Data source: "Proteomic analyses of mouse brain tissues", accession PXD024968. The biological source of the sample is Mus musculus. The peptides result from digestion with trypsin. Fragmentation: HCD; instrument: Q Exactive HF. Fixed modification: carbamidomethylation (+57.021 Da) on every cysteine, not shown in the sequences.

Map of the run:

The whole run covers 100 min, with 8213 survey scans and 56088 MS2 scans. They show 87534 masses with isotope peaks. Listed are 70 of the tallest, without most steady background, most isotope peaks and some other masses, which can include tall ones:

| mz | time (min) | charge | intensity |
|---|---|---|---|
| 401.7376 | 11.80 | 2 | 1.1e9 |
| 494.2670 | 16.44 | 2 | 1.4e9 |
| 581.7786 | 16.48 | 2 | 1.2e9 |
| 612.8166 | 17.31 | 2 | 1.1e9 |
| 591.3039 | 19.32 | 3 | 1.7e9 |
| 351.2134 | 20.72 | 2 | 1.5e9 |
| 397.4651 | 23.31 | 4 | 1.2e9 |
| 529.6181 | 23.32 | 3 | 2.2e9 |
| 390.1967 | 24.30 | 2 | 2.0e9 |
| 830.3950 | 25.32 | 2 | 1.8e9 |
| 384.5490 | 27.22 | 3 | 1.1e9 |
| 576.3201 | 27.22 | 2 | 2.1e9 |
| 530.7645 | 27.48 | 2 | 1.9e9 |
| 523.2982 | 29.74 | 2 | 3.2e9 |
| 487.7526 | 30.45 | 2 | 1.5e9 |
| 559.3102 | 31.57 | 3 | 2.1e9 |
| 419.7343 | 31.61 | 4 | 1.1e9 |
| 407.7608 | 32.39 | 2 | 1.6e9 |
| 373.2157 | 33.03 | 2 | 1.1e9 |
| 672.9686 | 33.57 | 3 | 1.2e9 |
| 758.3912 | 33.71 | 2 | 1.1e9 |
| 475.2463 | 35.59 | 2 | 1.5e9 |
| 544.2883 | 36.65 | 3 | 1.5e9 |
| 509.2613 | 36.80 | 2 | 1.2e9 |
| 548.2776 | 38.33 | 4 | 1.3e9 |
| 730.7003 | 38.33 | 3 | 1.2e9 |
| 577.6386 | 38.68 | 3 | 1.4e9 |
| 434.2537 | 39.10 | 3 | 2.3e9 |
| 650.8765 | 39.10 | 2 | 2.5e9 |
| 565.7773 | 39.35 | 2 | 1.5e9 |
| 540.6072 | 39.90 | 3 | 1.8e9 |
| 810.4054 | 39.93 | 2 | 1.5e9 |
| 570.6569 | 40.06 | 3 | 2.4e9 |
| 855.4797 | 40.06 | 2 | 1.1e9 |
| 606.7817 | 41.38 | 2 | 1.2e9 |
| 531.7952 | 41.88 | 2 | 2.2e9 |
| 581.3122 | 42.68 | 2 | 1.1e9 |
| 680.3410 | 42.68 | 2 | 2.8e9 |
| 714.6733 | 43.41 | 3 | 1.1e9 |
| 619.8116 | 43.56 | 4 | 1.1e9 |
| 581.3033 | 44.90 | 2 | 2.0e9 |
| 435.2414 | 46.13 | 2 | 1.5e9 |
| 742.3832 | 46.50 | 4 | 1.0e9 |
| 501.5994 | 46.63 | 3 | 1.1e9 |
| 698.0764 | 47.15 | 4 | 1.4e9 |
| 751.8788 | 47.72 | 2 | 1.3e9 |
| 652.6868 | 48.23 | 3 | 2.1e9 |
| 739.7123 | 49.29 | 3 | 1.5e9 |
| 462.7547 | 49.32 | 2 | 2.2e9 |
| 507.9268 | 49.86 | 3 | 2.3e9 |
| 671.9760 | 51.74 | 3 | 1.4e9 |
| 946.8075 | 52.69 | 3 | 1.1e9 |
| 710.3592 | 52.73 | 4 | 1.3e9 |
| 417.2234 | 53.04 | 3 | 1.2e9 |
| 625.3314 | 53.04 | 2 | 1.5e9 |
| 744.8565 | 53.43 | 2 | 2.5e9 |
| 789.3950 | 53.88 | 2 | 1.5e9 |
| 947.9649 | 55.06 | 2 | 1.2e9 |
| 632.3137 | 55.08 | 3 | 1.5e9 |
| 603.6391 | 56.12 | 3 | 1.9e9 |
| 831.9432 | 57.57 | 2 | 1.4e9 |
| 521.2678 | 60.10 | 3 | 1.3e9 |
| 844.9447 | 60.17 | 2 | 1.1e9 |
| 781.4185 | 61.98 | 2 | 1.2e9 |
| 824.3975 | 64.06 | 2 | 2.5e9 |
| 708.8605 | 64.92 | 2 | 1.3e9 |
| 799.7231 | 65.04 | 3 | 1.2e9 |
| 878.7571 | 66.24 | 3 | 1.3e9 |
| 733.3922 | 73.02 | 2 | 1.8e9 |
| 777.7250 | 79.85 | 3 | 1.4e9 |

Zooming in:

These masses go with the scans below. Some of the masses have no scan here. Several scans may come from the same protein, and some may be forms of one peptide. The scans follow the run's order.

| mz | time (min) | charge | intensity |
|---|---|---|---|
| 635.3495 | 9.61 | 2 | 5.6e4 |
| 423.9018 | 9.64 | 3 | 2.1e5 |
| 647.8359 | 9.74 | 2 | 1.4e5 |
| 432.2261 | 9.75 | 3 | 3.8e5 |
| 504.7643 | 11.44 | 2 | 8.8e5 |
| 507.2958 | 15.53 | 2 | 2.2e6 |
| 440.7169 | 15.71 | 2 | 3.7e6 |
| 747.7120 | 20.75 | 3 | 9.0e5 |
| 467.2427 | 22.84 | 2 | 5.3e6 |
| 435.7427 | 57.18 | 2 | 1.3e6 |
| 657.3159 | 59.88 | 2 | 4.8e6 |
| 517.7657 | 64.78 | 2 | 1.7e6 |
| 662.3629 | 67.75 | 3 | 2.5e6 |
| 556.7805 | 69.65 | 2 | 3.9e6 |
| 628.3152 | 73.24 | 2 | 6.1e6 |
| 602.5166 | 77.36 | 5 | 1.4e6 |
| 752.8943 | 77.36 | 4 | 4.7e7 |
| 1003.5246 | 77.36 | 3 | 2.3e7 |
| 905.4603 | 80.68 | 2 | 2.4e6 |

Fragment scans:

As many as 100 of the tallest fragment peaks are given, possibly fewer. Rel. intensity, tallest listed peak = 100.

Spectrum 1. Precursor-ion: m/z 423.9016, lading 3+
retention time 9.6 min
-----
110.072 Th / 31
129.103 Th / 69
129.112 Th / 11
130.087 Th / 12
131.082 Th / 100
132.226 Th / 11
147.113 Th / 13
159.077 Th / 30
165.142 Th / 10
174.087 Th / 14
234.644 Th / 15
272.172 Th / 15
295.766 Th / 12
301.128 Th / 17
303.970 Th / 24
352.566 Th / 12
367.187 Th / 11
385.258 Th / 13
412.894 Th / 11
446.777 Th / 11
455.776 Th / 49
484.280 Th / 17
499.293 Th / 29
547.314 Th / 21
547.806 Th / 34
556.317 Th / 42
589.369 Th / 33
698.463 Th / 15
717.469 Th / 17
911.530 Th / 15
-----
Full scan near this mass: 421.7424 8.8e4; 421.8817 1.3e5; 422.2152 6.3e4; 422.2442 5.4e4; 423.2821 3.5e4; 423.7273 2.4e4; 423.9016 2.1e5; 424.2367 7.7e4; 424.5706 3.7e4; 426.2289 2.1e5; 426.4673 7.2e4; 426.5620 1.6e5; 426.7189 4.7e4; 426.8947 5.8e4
Sequence: SANSPDGKKLPR, probability 0.99
Source protein: Elongation factor 2 (Eef2, P58252)
Peak identities: a2 = 131.082, b2 = 159.077, y2 = 272.172, y3 = 385.258, y8-H2O++ = 446.777, y8++ = 455.776, y9++ = 499.293, y10-H2O++ = 547.314, y10-NH3++ = 547.806, y10++ = 556.317, y6 = 698.463

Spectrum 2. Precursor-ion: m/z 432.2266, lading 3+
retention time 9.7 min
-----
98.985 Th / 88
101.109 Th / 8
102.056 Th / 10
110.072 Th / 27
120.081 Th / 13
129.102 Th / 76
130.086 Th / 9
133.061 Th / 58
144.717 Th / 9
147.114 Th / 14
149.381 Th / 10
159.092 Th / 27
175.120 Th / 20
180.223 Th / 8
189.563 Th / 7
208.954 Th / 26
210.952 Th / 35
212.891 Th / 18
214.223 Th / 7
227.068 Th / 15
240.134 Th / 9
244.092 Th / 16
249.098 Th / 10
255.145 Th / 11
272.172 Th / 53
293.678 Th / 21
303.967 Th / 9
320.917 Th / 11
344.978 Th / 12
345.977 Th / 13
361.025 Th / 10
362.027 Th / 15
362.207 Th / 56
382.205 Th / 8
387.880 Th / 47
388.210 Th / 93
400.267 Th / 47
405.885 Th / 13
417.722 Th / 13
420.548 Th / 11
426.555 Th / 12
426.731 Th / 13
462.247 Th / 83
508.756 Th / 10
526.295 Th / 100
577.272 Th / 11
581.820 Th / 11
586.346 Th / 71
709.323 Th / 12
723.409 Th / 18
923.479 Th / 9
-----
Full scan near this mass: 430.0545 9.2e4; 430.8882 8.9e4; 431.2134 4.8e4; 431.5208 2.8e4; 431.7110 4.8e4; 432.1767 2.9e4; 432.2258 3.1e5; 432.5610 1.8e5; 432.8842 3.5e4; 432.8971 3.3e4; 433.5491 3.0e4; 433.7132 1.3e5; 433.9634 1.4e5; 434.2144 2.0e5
Sequence: DQKAEHWKPR, probability 0.99
Source protein: Pre-B-cell leukemia transcription factor-interacting protein 1 (Pbxip1, Q3TVI8)
Peak identities: K immonium = 101.109, E immonium = 102.056, H immonium = 110.072, W immonium = 159.092, y1 = 175.120, b2-NH3 = 227.068, b2 = 244.092, y2-NH3 = 255.145, y2 = 272.172, y4++ = 293.678, y5++ = 362.207, y3 = 400.267, y6-H2O++ = 417.722, precursor-NH3+++ = 426.555, y6++ = 426.731, y7++ = 462.247, y8++ = 526.295, y4 = 586.346, b6 = 709.323, y5 = 723.409, y7 = 923.479

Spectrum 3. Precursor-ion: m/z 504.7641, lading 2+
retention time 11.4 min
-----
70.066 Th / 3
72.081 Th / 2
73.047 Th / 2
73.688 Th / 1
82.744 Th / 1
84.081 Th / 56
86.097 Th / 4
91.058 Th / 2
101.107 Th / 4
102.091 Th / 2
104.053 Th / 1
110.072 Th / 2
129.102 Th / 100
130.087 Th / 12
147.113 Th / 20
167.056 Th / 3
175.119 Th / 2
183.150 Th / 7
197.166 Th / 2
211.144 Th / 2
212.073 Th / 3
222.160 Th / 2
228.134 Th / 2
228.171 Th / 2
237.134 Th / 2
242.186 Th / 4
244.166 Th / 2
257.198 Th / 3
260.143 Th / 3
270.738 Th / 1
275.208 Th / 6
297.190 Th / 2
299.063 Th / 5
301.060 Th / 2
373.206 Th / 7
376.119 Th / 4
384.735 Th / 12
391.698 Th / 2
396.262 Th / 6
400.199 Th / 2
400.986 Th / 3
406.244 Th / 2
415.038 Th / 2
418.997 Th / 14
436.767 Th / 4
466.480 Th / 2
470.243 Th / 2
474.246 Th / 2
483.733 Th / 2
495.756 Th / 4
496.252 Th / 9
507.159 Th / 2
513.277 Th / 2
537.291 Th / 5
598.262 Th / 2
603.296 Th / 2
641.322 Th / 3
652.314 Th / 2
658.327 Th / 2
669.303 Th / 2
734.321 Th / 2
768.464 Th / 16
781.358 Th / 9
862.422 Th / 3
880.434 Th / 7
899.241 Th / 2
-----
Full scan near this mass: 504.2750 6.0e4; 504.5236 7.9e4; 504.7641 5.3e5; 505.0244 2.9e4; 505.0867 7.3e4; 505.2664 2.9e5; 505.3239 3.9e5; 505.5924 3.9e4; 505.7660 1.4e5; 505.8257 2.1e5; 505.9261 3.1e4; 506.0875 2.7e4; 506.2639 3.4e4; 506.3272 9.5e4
Sequence: KVEDMMKK, probability 0.99
Source protein: Elongation factor 2 (Eef2, P58252)
Peak identities: V immonium = 72.081, K-NH3 immonium = 84.081, a1 = 101.107, M immonium = 104.053, y1-H2O = 129.102, y1-NH3 = 130.087, y1 = 147.113, b2-NH3 = 211.144, b2 = 228.171, y2-H2O = 257.198, y2 = 275.208, internal EDM = 376.119, y3 = 406.244, precursor-H2O++ = 495.756, precursor-NH3++ = 496.252, internal EDMM = 507.159, y4 = 537.291, y5 = 652.314, b6 = 734.321, y6 = 781.358, b7 = 862.422, y7 = 880.434

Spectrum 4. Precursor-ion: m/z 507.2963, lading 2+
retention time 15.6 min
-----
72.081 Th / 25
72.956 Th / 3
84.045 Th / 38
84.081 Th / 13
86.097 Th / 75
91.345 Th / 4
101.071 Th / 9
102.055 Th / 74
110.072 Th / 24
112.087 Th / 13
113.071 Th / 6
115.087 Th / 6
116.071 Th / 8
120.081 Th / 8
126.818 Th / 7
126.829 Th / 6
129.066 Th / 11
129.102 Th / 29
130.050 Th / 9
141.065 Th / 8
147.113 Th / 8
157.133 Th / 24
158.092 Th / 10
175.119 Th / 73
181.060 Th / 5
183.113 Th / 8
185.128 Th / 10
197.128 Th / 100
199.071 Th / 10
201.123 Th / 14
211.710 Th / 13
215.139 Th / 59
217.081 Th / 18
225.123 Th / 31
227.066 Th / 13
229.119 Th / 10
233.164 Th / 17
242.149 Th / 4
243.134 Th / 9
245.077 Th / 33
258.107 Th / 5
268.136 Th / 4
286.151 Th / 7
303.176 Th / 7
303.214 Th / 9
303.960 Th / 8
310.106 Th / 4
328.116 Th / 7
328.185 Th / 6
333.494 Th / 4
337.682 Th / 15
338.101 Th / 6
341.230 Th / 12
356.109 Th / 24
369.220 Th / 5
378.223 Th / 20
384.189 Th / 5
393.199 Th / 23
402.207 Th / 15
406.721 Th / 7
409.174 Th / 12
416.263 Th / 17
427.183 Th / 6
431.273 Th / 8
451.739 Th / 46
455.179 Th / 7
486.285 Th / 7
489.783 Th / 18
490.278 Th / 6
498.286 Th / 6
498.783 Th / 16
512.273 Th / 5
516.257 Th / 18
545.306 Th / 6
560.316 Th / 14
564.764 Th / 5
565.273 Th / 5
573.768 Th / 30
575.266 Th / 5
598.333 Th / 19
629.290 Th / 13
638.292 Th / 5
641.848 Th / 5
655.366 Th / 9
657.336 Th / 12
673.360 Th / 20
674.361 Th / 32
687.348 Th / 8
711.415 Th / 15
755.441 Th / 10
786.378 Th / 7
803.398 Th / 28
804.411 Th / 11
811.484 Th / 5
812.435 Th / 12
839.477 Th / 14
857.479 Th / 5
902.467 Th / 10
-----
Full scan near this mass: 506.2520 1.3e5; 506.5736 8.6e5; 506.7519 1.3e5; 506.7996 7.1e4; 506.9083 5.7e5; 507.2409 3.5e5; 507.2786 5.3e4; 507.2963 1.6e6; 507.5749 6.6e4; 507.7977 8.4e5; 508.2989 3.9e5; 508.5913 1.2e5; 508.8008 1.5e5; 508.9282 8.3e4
Sequence: ALRQELQR, probability 0.99
Source protein: Pre-B-cell leukemia transcription factor-interacting protein 1 (Pbxip1, Q3TVI8)
Peak identities: E-H2O immonium = 84.045, L/I immonium = 86.097, Q immonium = 101.071, E immonium = 102.055, R-NH3 immonium = 112.087, a2 = 157.133, y1-NH3 = 158.092, y1 = 175.119, b2 = 185.128, y2-NH3 = 286.151, y2 = 303.176, y5-H2O++ = 328.185, b3 = 341.230, y6-NH3++ = 406.721, y3 = 416.263, precursor-H2O++ = 498.286, precursor-NH3++ = 498.783, y4 = 545.306, b5 = 598.333, y5 = 673.360, b6 = 711.415, a7 = 811.484, y6-NH3 = 812.435, b7 = 839.477

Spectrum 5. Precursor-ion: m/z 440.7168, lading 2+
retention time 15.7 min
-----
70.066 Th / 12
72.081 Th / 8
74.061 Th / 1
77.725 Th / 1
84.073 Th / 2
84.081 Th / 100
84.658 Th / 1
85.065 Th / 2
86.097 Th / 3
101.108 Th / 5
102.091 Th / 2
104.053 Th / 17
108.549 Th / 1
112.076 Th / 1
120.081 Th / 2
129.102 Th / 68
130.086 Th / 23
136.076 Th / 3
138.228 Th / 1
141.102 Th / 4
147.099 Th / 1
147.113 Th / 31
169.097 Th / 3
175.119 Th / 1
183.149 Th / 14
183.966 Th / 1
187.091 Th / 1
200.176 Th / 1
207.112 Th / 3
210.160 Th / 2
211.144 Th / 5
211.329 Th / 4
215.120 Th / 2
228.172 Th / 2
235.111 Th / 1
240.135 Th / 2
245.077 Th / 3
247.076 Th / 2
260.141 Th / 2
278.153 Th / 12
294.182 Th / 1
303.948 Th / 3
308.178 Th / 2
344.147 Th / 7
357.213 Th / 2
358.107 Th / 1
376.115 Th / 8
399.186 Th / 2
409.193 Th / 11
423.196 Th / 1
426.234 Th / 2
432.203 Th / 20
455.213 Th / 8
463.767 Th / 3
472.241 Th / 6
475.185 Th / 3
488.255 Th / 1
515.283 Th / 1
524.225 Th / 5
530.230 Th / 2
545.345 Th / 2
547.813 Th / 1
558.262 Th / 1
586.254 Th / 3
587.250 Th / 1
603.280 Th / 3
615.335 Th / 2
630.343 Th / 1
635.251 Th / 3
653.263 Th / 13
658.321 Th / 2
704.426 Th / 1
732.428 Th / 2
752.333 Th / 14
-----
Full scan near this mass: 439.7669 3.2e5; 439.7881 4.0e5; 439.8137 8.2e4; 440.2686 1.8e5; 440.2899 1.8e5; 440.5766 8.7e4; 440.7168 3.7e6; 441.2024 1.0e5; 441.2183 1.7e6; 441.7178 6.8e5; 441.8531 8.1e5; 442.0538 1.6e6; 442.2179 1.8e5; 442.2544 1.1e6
Compared with scan 3, the neutral mass is about 128.09 Da lighter. Recurring here: that scan's b2 and y1. Shifted by that mass: scan 3's y3 to 278.153 (y2 here), y4 to 409.193 (y3 here), y5 to 524.225 (y4 here), y6 to 653.263 (y5 here), y7 to 752.333 (y6 here).
Sequence: KVEDMMK, probability 0.99
Source protein: Elongation factor 2 (Eef2, P58252)
Peak identities: V immonium = 72.081, K-NH3 immonium = 84.081, a1 = 101.108, M immonium = 104.053, y1-H2O = 129.102, y1-NH3 = 130.086, y1 = 147.113, a2 = 200.176, b2-H2O = 210.160, b2-NH3 = 211.144, b2 = 228.172, y2-H2O = 260.141, y2 = 278.153, internal VED = 344.147, b3 = 357.213, internal EDM-H2O = 358.107, internal EDM = 376.115, y3 = 409.193, precursor-NH3++ = 432.203, b4-NH3 = 455.213, b4 = 472.241, internal VEDM = 475.185, y4 = 524.225, b5-NH3 = 586.254, b5 = 603.280, y5-H2O = 635.251, y5 = 653.263, y6 = 752.333

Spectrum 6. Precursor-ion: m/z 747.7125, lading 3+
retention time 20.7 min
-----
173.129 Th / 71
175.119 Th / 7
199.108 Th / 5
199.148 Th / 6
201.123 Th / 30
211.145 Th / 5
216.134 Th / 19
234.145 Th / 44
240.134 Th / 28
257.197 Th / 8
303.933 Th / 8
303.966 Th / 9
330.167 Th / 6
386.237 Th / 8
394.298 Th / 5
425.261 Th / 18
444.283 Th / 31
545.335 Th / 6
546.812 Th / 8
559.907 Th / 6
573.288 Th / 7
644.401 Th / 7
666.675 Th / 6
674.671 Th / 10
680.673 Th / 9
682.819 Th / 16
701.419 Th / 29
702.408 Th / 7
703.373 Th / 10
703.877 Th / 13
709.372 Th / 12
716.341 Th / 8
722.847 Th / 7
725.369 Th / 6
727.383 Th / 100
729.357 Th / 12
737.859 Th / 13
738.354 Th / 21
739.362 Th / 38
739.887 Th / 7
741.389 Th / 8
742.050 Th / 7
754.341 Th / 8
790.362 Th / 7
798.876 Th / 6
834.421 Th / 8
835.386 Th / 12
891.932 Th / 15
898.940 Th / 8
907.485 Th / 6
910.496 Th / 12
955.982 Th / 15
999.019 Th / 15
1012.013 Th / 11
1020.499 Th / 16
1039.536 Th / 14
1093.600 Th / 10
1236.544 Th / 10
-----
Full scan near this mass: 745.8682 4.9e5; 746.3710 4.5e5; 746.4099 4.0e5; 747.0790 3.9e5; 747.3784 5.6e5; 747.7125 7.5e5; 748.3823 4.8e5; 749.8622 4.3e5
Sequence: TVEKDFDTHKEHEVTPISK with an M+1 precursor, probability 0.99
Source protein: Fibronectin type III and SPRY domain-containing protein 2 (Fsd2, Q8BZ52)
Peak identities: a2 = 173.129, internal TP = 199.108, b2 = 201.123, internal PI = 211.145, y2-H2O = 216.134, y2 = 234.145, b3 = 330.167, y4 = 444.283, y5 = 545.335, b5 = 573.288, y6 = 644.401, y17+++ = 680.673, y12++ = 703.373, y12++ 13C = 703.877, precursor-H2O+++ = 741.389, b13-NH3++ = 790.362, b13++ = 798.876, y14++ = 834.421, b7 = 835.386, y15++ = 891.932, b15++ = 898.940, y8 = 910.496, y16++ = 955.982, y17++ = 1020.499, y9 = 1039.536

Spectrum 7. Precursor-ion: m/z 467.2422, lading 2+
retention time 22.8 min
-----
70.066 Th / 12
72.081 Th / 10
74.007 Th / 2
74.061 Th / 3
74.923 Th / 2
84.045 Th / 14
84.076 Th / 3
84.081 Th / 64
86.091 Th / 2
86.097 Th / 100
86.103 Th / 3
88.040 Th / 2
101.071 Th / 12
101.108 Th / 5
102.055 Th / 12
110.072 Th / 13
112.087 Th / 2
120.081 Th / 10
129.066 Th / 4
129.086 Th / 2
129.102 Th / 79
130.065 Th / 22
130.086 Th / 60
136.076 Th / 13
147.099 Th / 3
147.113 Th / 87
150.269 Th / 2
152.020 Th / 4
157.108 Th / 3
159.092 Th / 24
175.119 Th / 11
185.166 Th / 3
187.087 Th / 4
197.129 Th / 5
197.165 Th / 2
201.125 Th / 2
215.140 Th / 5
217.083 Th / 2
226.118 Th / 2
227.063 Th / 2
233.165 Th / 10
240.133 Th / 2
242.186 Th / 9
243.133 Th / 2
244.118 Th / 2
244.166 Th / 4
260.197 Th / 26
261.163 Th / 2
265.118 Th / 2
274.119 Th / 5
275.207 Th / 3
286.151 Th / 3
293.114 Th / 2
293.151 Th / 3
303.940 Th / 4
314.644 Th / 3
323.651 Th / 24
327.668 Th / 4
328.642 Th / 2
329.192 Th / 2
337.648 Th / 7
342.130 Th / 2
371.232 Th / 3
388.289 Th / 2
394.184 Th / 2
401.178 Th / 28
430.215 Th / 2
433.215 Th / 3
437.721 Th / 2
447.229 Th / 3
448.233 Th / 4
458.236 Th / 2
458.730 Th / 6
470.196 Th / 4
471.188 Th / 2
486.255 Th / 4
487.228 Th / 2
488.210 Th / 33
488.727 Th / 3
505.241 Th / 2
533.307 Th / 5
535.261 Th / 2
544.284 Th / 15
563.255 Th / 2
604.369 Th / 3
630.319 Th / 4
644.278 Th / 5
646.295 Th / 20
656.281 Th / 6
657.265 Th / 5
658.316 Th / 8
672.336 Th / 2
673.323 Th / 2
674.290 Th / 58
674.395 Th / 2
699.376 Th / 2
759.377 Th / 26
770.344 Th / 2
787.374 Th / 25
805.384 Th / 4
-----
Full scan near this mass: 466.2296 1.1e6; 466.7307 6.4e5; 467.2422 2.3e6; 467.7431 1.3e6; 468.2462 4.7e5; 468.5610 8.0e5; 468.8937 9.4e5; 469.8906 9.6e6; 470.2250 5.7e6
Sequence: KIEDCIR, probability 0.75 or something else, probability 0.25
Source protein: Poly [ADP-ribose] polymerase 2 (Parp2, O88554), if the peptide is right
Peak identities: E-H2O immonium = 84.045, K-NH3 immonium = 84.081, L/I immonium = 86.097, D immonium = 88.040, a1 = 101.108, E immonium = 102.055, R-NH3 immonium = 112.087, y1-H2O = 157.108, y1 = 175.119, b2 = 242.186, b5-H2O++ = 314.644, b5++ = 323.651, y5-H2O++ = 337.648, b3 = 371.232, y6-H2O++ = 394.184, y3 = 448.233, precursor-H2O++ = 458.236, precursor-NH3++ = 458.730, b4 = 486.255, y4 = 563.255, b5 = 646.295, y5-H2O = 674.290, b6 = 759.377, y6-H2O = 787.374, y6 = 805.384

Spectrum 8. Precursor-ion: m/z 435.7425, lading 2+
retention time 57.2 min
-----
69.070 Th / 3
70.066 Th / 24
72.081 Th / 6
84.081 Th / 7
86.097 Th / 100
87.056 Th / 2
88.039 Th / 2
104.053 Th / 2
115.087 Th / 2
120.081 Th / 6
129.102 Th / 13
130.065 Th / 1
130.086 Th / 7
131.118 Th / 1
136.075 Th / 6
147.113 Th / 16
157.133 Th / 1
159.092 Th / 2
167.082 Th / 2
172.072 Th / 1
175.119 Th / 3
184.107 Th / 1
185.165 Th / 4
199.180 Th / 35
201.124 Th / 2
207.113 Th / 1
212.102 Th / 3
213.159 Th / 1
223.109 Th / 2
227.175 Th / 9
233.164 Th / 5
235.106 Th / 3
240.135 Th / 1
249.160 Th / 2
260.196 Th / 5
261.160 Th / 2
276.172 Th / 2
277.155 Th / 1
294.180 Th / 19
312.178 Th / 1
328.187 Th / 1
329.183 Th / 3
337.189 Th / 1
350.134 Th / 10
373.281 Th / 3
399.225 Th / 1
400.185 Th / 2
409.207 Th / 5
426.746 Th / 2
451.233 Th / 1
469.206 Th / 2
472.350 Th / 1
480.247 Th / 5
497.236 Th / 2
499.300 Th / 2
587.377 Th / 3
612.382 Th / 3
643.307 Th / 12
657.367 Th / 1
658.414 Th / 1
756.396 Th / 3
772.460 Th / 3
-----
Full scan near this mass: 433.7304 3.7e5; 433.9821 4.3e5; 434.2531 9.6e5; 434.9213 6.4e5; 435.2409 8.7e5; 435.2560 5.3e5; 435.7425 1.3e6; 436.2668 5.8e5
Sequence: ILYADFK with an M+1 precursor, probability 0.90
Source protein: Myosin-4 (Myh4, Q5SX39) (or a close relative)
Peak identities: K-NH3 immonium = 84.081, L/I immonium = 86.097, D immonium = 88.039, F immonium = 120.081, y1-H2O = 129.102, y1-NH3 = 130.086, Y immonium = 136.075, y1 = 147.113, a2 = 199.180, internal YA-CO = 207.113, b2 = 227.175, internal YA = 235.106, y2-H2O = 276.172, y2-NH3 = 277.155, y2 = 294.180, internal YAD = 350.134, y3 = 409.207, y4 = 480.247, y5 = 643.307, y6 = 756.396
Another precursor seems to contribute: NGLDVLLK (2+), giving b2 = 172.072, y2 = 260.196, y3 = 373.281, b4 = 400.185, y4 = 472.350, y5 = 587.377

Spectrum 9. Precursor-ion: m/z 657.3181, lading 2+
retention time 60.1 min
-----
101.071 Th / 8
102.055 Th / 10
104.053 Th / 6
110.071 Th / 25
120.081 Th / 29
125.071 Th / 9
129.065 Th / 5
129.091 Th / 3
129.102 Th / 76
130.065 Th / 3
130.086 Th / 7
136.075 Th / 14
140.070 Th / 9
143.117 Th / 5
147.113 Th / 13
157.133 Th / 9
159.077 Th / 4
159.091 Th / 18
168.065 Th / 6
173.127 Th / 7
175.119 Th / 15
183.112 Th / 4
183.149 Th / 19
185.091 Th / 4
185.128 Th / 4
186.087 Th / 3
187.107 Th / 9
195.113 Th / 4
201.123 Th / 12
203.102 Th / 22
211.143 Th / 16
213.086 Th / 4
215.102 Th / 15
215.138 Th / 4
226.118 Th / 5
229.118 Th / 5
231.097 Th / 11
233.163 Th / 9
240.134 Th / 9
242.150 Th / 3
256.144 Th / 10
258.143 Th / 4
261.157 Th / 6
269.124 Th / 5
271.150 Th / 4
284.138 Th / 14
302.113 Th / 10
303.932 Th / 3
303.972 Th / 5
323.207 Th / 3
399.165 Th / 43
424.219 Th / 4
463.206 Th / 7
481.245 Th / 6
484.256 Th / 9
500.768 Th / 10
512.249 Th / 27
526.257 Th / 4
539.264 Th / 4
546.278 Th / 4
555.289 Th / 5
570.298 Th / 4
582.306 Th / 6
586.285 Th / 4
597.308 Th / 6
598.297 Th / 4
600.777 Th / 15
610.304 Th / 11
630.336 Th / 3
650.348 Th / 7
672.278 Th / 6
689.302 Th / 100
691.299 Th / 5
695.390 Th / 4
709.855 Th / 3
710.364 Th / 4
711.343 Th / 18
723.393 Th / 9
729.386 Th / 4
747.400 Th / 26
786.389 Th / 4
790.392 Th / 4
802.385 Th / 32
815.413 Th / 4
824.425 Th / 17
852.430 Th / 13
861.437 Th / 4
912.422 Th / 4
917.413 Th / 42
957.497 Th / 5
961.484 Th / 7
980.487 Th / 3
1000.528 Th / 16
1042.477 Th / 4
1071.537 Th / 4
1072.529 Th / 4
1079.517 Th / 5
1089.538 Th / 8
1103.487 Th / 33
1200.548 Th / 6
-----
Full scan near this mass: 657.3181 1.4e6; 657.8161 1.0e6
Sequence: LPWDIPEQCR, probability 0.99
Source protein: Carnitine O-palmitoyltransferase 1, muscle isoform (Cpt1b, Q924X2)
Peak identities: Q immonium = 101.071, E immonium = 102.055, W immonium = 159.091, y1 = 175.119, a2 = 183.149, b2 = 211.143, internal PWD = 399.165, y3 = 463.206, a4 = 484.256, b4 = 512.249, y9++ = 600.777, y5-NH3 = 672.278, y5 = 689.302, y6 = 802.385, y7 = 917.413, b8-H2O = 961.484, y8 = 1103.487, y9 = 1200.548

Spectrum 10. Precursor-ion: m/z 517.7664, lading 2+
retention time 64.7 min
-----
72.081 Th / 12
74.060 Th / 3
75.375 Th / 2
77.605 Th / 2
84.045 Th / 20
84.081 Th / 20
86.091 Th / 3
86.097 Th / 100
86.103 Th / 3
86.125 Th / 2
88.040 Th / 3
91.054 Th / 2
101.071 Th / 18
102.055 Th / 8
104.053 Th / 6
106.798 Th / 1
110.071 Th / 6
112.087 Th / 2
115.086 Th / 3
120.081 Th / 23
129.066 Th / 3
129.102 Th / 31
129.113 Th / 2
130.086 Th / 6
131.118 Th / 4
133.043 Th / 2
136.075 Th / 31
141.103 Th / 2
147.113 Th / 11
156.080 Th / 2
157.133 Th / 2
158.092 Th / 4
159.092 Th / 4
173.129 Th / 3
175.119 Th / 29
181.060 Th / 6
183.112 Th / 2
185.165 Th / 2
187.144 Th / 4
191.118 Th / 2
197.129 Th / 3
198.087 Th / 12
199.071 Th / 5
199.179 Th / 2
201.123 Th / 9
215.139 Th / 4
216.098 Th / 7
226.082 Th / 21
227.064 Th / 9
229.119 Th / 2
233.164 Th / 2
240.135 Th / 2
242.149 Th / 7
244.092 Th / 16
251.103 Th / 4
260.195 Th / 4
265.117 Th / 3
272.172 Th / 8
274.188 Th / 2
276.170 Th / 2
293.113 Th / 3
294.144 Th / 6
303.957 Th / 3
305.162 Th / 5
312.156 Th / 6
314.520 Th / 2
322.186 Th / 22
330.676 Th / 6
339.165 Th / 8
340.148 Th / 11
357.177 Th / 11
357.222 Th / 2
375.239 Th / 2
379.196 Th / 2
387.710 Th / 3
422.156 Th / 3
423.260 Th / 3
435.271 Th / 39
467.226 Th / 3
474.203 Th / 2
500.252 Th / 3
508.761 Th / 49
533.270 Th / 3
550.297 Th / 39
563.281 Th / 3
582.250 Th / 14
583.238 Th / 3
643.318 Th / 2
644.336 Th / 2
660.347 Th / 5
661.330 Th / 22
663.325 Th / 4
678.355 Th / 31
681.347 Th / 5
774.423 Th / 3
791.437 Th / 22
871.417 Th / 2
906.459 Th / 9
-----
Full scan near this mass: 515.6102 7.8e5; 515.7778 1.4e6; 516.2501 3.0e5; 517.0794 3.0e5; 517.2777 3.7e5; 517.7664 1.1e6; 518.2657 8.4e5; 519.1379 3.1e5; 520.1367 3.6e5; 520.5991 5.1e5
Sequence: QDLQDLFR, probability 0.99
Source protein: Carnitine O-palmitoyltransferase 1, muscle isoform (Cpt1b, Q924X2)
Peak identities: Q-NH3 immonium = 84.045, L/I immonium = 86.097, D immonium = 88.040, a1 = 101.071, R-NH3 immonium = 112.087, F immonium = 120.081, R immonium = 129.113, y1-NH3 = 158.092, y1 = 175.119, internal DL-CO = 201.123, a2 = 216.098, b2-H2O = 226.082, b2-NH3 = 227.064, internal DL = 229.119, internal LQ = 242.149, b2 = 244.092, y2-NH3 = 305.162, y2 = 322.186, y5-H2O++ = 330.676, b3-H2O = 339.165, b3-NH3 = 340.148, b3 = 357.177, y6-NH3++ = 387.710, y3 = 435.271, b4-H2O = 467.226, precursor-H2O++ = 508.761, y4-NH3 = 533.270, y4 = 550.297, b5-H2O = 582.250, b5-NH3 = 583.238, y5-H2O = 660.347, y5-NH3 = 661.330, y5 = 678.355, y6 = 791.437, y7 = 906.459

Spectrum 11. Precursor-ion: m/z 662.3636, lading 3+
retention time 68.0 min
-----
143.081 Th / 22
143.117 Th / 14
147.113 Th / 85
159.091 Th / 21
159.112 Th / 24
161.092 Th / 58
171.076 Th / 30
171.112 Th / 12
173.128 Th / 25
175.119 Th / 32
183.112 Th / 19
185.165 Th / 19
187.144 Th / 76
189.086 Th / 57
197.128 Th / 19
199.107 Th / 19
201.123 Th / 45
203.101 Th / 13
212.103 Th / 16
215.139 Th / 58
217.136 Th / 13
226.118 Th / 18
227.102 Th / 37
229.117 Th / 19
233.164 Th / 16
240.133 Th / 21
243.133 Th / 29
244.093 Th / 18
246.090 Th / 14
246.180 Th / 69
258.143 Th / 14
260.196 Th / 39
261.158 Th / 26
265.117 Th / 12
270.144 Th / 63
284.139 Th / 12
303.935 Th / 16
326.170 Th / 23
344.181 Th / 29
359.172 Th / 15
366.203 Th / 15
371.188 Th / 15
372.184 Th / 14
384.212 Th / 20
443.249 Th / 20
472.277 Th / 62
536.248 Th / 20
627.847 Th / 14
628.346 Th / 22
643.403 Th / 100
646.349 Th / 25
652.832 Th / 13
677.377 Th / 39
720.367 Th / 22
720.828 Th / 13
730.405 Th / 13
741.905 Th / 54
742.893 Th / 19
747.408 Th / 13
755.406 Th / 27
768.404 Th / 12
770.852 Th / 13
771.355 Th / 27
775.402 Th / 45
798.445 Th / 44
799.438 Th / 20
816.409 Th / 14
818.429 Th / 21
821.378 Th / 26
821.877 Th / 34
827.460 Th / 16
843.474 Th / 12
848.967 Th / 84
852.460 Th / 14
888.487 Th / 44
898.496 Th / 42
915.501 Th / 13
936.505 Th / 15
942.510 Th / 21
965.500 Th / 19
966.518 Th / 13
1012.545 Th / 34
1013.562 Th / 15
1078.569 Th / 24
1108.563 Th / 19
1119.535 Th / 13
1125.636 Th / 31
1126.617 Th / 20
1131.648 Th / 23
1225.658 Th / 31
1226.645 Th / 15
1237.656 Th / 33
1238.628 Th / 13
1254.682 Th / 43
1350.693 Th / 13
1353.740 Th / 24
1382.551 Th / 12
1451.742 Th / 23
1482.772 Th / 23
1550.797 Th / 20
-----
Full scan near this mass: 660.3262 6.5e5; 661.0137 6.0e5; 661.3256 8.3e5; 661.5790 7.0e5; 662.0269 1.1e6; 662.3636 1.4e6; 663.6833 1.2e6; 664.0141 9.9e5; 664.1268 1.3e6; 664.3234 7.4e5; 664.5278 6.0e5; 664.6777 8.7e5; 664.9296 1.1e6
Sequence: TSVTLEVELTRPWPEVK with an M+1 precursor, probability 0.90
Source protein: Obscurin (Obscn, A2AAJ9)
Peak identities: y1 = 147.113, W immonium = 159.091, a2 = 161.092, b2-H2O = 171.076, b2 = 189.086, y2 = 246.180, b3-H2O = 270.144, internal PEV = 326.170, internal TLE = 344.181, b4-H2O = 371.188, internal VTLE = 443.249, y4 = 472.277, y10++ = 627.847, y16+++ = 628.346, y11++ = 677.377, b7 = 730.405, y12++ = 741.905, y6 = 755.406, y13++ = 798.445, y14++ = 848.967, y15++ = 898.496, y8 = 1012.545, y9 = 1125.636, y10-NH3 = 1237.656, y10 = 1254.682, y11 = 1353.740, y12 = 1482.772

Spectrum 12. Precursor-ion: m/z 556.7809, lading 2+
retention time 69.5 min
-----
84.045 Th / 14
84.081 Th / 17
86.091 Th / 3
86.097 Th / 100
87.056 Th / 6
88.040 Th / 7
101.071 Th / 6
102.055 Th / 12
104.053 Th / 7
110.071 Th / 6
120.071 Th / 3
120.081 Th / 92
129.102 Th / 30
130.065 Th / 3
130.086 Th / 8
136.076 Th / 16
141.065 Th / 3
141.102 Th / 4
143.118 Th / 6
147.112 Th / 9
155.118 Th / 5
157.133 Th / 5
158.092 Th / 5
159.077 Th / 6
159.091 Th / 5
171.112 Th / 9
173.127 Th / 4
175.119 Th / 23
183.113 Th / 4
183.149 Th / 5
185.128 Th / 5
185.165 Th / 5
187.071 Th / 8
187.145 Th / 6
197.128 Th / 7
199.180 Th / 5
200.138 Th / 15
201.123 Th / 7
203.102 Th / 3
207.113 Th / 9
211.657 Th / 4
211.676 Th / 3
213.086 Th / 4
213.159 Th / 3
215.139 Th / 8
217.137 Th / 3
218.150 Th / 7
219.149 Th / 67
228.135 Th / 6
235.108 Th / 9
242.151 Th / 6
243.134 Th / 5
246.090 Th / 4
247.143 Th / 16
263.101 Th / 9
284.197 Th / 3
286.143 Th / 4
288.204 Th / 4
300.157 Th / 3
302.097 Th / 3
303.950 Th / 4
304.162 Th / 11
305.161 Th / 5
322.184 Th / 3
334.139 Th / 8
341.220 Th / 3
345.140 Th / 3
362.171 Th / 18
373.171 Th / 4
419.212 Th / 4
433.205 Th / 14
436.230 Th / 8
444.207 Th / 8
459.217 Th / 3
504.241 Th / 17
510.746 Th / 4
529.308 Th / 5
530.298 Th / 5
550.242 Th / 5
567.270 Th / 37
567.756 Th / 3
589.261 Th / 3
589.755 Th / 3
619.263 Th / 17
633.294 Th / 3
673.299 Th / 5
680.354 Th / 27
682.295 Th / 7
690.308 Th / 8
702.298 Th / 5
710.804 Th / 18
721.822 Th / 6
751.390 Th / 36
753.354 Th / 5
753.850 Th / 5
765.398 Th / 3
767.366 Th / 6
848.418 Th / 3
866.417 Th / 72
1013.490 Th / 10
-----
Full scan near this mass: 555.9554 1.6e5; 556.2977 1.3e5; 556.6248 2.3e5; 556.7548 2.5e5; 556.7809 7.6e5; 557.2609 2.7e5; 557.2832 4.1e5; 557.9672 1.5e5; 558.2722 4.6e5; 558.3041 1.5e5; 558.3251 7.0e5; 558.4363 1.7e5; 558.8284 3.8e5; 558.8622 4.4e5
Sequence: VFDAIMNFR, probability 0.99
Source protein: Elongation factor 2 (Eef2, P58252)
Peak identities: L/I immonium = 86.097, N immonium = 87.056, D immonium = 88.040, M immonium = 104.053, F immonium = 120.081, internal AI-CO = 157.133, y1-NH3 = 158.092, internal DA-CO = 159.077, y1 = 175.119, internal AI = 185.128, internal DA = 187.071, a2 = 219.149, internal FD-CO = 235.108, internal MN = 246.090, b2 = 247.143, internal FD = 263.101, internal DAI = 300.157, y2-NH3 = 305.161, y2 = 322.184, internal FDA = 334.139, b3 = 362.171, b4 = 433.205, y3 = 436.230, y4-NH3 = 550.242, y4 = 567.270, y5 = 680.354, y6 = 751.390, y7 = 866.417, y8 = 1013.490

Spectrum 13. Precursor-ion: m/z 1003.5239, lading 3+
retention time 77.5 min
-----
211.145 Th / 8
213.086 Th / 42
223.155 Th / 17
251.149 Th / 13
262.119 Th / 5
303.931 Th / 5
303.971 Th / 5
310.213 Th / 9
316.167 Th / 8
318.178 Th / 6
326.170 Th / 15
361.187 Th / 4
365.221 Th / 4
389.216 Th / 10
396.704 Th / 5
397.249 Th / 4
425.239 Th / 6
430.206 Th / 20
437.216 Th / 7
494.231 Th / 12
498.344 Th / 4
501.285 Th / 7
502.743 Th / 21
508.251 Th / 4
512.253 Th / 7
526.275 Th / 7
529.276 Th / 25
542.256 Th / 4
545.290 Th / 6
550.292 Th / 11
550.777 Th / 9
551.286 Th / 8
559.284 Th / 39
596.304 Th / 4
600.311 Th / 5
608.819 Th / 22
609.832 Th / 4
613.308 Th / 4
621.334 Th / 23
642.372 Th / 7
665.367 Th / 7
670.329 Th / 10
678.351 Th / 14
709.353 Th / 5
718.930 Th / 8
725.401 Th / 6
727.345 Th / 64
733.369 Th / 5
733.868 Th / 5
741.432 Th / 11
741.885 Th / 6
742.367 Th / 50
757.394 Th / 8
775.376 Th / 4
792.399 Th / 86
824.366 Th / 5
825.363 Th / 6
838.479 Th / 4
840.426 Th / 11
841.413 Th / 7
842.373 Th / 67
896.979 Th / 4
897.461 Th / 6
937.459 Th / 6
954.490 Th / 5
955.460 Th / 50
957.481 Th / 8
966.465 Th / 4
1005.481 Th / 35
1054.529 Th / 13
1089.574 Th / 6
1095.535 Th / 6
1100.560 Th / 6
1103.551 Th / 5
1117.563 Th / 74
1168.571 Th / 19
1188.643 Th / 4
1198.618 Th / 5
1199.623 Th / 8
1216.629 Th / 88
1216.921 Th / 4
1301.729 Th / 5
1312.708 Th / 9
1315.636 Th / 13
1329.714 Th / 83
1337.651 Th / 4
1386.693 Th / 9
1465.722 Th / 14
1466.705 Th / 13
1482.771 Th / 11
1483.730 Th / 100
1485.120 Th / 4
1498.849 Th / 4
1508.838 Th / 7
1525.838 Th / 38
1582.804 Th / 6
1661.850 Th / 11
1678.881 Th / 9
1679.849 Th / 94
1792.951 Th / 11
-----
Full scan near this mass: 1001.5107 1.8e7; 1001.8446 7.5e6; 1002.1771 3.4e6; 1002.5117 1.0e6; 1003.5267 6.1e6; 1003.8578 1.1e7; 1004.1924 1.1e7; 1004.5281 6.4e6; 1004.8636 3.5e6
Sequence: HIADLAGNPDLVLPVPAFNVINGGSHAGNK with an M+1 precursor, probability 0.90
Source protein: Beta-enolase (Eno3, P21550)
Peak identities: internal LP = 211.145, internal PD = 213.086, a2 = 223.155, b2 = 251.149, internal FN = 262.119, internal VLP = 310.213, internal PAF = 316.167, y3 = 318.178, internal PDL = 326.170, internal FNV = 361.187, internal PVPA = 365.221, y4 = 389.216, b8++ = 396.704, internal PDLV = 425.239, internal PAFN = 430.206, b4 = 437.216, b10-NH3++ = 494.231, b10++ = 502.743, y5 = 526.275, internal PAFNV = 529.276, b5 = 550.292, b11-NH3++ = 550.777, b11++ = 559.284, b12-NH3++ = 600.311, b12++ = 608.819, y6 = 613.308, b6 = 621.334, b13++ = 665.367, y7 = 670.329, b7 = 678.351, y8 = 727.345, y15-NH3++ = 733.369, y15-NH3++ 13C = 733.868, y15++ = 741.885, b8-NH3 = 775.376, b8 = 792.399, y9-NH3 = 824.366, y9-NH3 13C = 825.363, y10-NH3 = 937.459, y10 = 954.490, a11 = 1089.574, b11 = 1117.563, a12 = 1188.643, b12-H2O = 1198.618, b12-NH3 = 1199.623, b12 = 1216.629, a13 = 1301.729, b13-NH3 = 1312.708, b13 = 1329.714, y15-NH3 = 1465.722, y15 = 1482.771, b15-NH3 = 1508.838, b15 = 1525.838, y17-NH3 = 1661.850, y17 = 1678.881

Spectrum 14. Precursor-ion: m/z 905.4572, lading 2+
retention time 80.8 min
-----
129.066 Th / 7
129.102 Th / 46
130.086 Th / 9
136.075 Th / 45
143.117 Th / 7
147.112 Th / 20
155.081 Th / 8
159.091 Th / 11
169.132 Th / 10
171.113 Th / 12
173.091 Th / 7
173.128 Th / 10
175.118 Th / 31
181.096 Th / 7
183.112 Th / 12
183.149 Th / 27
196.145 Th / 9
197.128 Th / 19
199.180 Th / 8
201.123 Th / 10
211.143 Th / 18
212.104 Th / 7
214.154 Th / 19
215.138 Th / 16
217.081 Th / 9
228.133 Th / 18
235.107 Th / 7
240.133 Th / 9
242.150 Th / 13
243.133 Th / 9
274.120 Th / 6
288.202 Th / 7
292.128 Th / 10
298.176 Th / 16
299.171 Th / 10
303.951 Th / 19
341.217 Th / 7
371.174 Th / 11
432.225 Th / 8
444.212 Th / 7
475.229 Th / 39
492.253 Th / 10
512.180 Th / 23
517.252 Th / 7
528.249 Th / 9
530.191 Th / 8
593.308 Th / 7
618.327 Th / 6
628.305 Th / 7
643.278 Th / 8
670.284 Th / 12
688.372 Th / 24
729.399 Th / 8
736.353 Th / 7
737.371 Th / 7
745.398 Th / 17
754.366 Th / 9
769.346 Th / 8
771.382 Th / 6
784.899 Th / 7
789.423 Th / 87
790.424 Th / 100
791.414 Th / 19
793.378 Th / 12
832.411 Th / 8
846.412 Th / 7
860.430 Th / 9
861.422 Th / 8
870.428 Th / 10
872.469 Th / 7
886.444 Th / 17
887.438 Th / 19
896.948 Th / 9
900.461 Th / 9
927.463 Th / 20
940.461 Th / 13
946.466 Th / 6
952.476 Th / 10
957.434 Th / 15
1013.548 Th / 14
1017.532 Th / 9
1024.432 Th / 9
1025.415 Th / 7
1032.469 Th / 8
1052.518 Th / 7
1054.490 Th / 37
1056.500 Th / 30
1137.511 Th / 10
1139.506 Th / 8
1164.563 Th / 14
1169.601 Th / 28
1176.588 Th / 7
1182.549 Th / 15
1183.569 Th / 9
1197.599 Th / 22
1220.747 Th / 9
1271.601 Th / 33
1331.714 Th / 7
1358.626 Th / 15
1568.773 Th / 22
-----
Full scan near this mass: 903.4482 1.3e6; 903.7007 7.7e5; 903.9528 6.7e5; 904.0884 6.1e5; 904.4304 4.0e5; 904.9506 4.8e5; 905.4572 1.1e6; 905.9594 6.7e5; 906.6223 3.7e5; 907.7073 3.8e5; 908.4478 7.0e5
Sequence: QLPLSPAYFGEDGIFR, probability 0.70 or something else, probability 0.30
Source protein: Pre-B-cell leukemia transcription factor-interacting protein 1 (Pbxip1, Q3TVI8), if the peptide is right
Peak identities: Y immonium = 136.075, y1 = 175.118, a2 = 214.154, b2 = 242.150, y6 = 736.353, y14++ = 784.899, y7 = 793.378, y15-H2O++ = 832.411, precursor-NH3++ = 896.948, y8 = 940.461, b9 = 1017.532, y11 = 1271.601, y12 = 1358.626, y14 = 1568.773

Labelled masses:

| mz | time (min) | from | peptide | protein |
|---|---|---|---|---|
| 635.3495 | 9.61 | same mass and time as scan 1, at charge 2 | SANSPDGKKLPR | Eef2 |
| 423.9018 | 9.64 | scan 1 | SANSPDGKKLPR | Eef2 |
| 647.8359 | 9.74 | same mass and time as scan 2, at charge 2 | DQKAEHWKPR | Pbxip1 |
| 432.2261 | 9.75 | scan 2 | DQKAEHWKPR | Pbxip1 |
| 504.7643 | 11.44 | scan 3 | KVEDMMKK | Eef2 |
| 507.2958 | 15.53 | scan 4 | ALRQELQR | Pbxip1 |
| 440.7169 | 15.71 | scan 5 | KVEDMMK | Eef2 |
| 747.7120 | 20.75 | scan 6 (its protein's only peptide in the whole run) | TVEKDFDTHKEHEVTPISK with an M+1 precursor | Fsd2 (rests on one peptide) |
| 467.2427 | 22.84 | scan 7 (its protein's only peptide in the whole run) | KIEDCIR (uncertain) | Parp2, if the peptide is right (rests on one peptide) |
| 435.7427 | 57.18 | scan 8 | ILYADFK with an M+1 precursor | Myh4 (or a close relative) |
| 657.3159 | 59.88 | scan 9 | LPWDIPEQCR | Cpt1b |
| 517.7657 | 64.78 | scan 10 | QDLQDLFR | Cpt1b |
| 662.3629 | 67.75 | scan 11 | TSVTLEVELTRPWPEVK with an M+1 precursor | Obscn |
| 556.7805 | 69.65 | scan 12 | VFDAIMNFR | Eef2 |
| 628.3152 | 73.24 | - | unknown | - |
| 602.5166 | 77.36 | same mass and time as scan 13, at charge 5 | HIADLAGNPDLVLPVPAFNVINGGSHAGNK with an M+1 precursor | Eno3 |
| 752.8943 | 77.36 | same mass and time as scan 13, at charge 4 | HIADLAGNPDLVLPVPAFNVINGGSHAGNK with an M+1 precursor | Eno3 |
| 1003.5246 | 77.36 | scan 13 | HIADLAGNPDLVLPVPAFNVINGGSHAGNK with an M+1 precursor | Eno3 |
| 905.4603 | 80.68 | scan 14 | QLPLSPAYFGEDGIFR (uncertain) | Pbxip1, if the peptide is right |

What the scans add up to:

- Scans 1, 3, 5 and 12: 4 peptides of Elongation factor 2 (Eef2, P58252). These scans cover residues 252-259, 276-287 and 300-308 of its 858 residues.
- Scans 2 and 4: 2 peptides of Pre-B-cell leukemia transcription factor-interacting protein 1 (Pbxip1, Q3TVI8). These scans cover residues 393-400 and 485-494 of its 727 residues. Scan 14 may belong here too.
- Scans 9 and 10: 2 peptides of Carnitine O-palmitoyltransferase 1, muscle isoform (Cpt1b, Q924X2). These scans cover residues 518-527 and 627-634 of its 772 residues.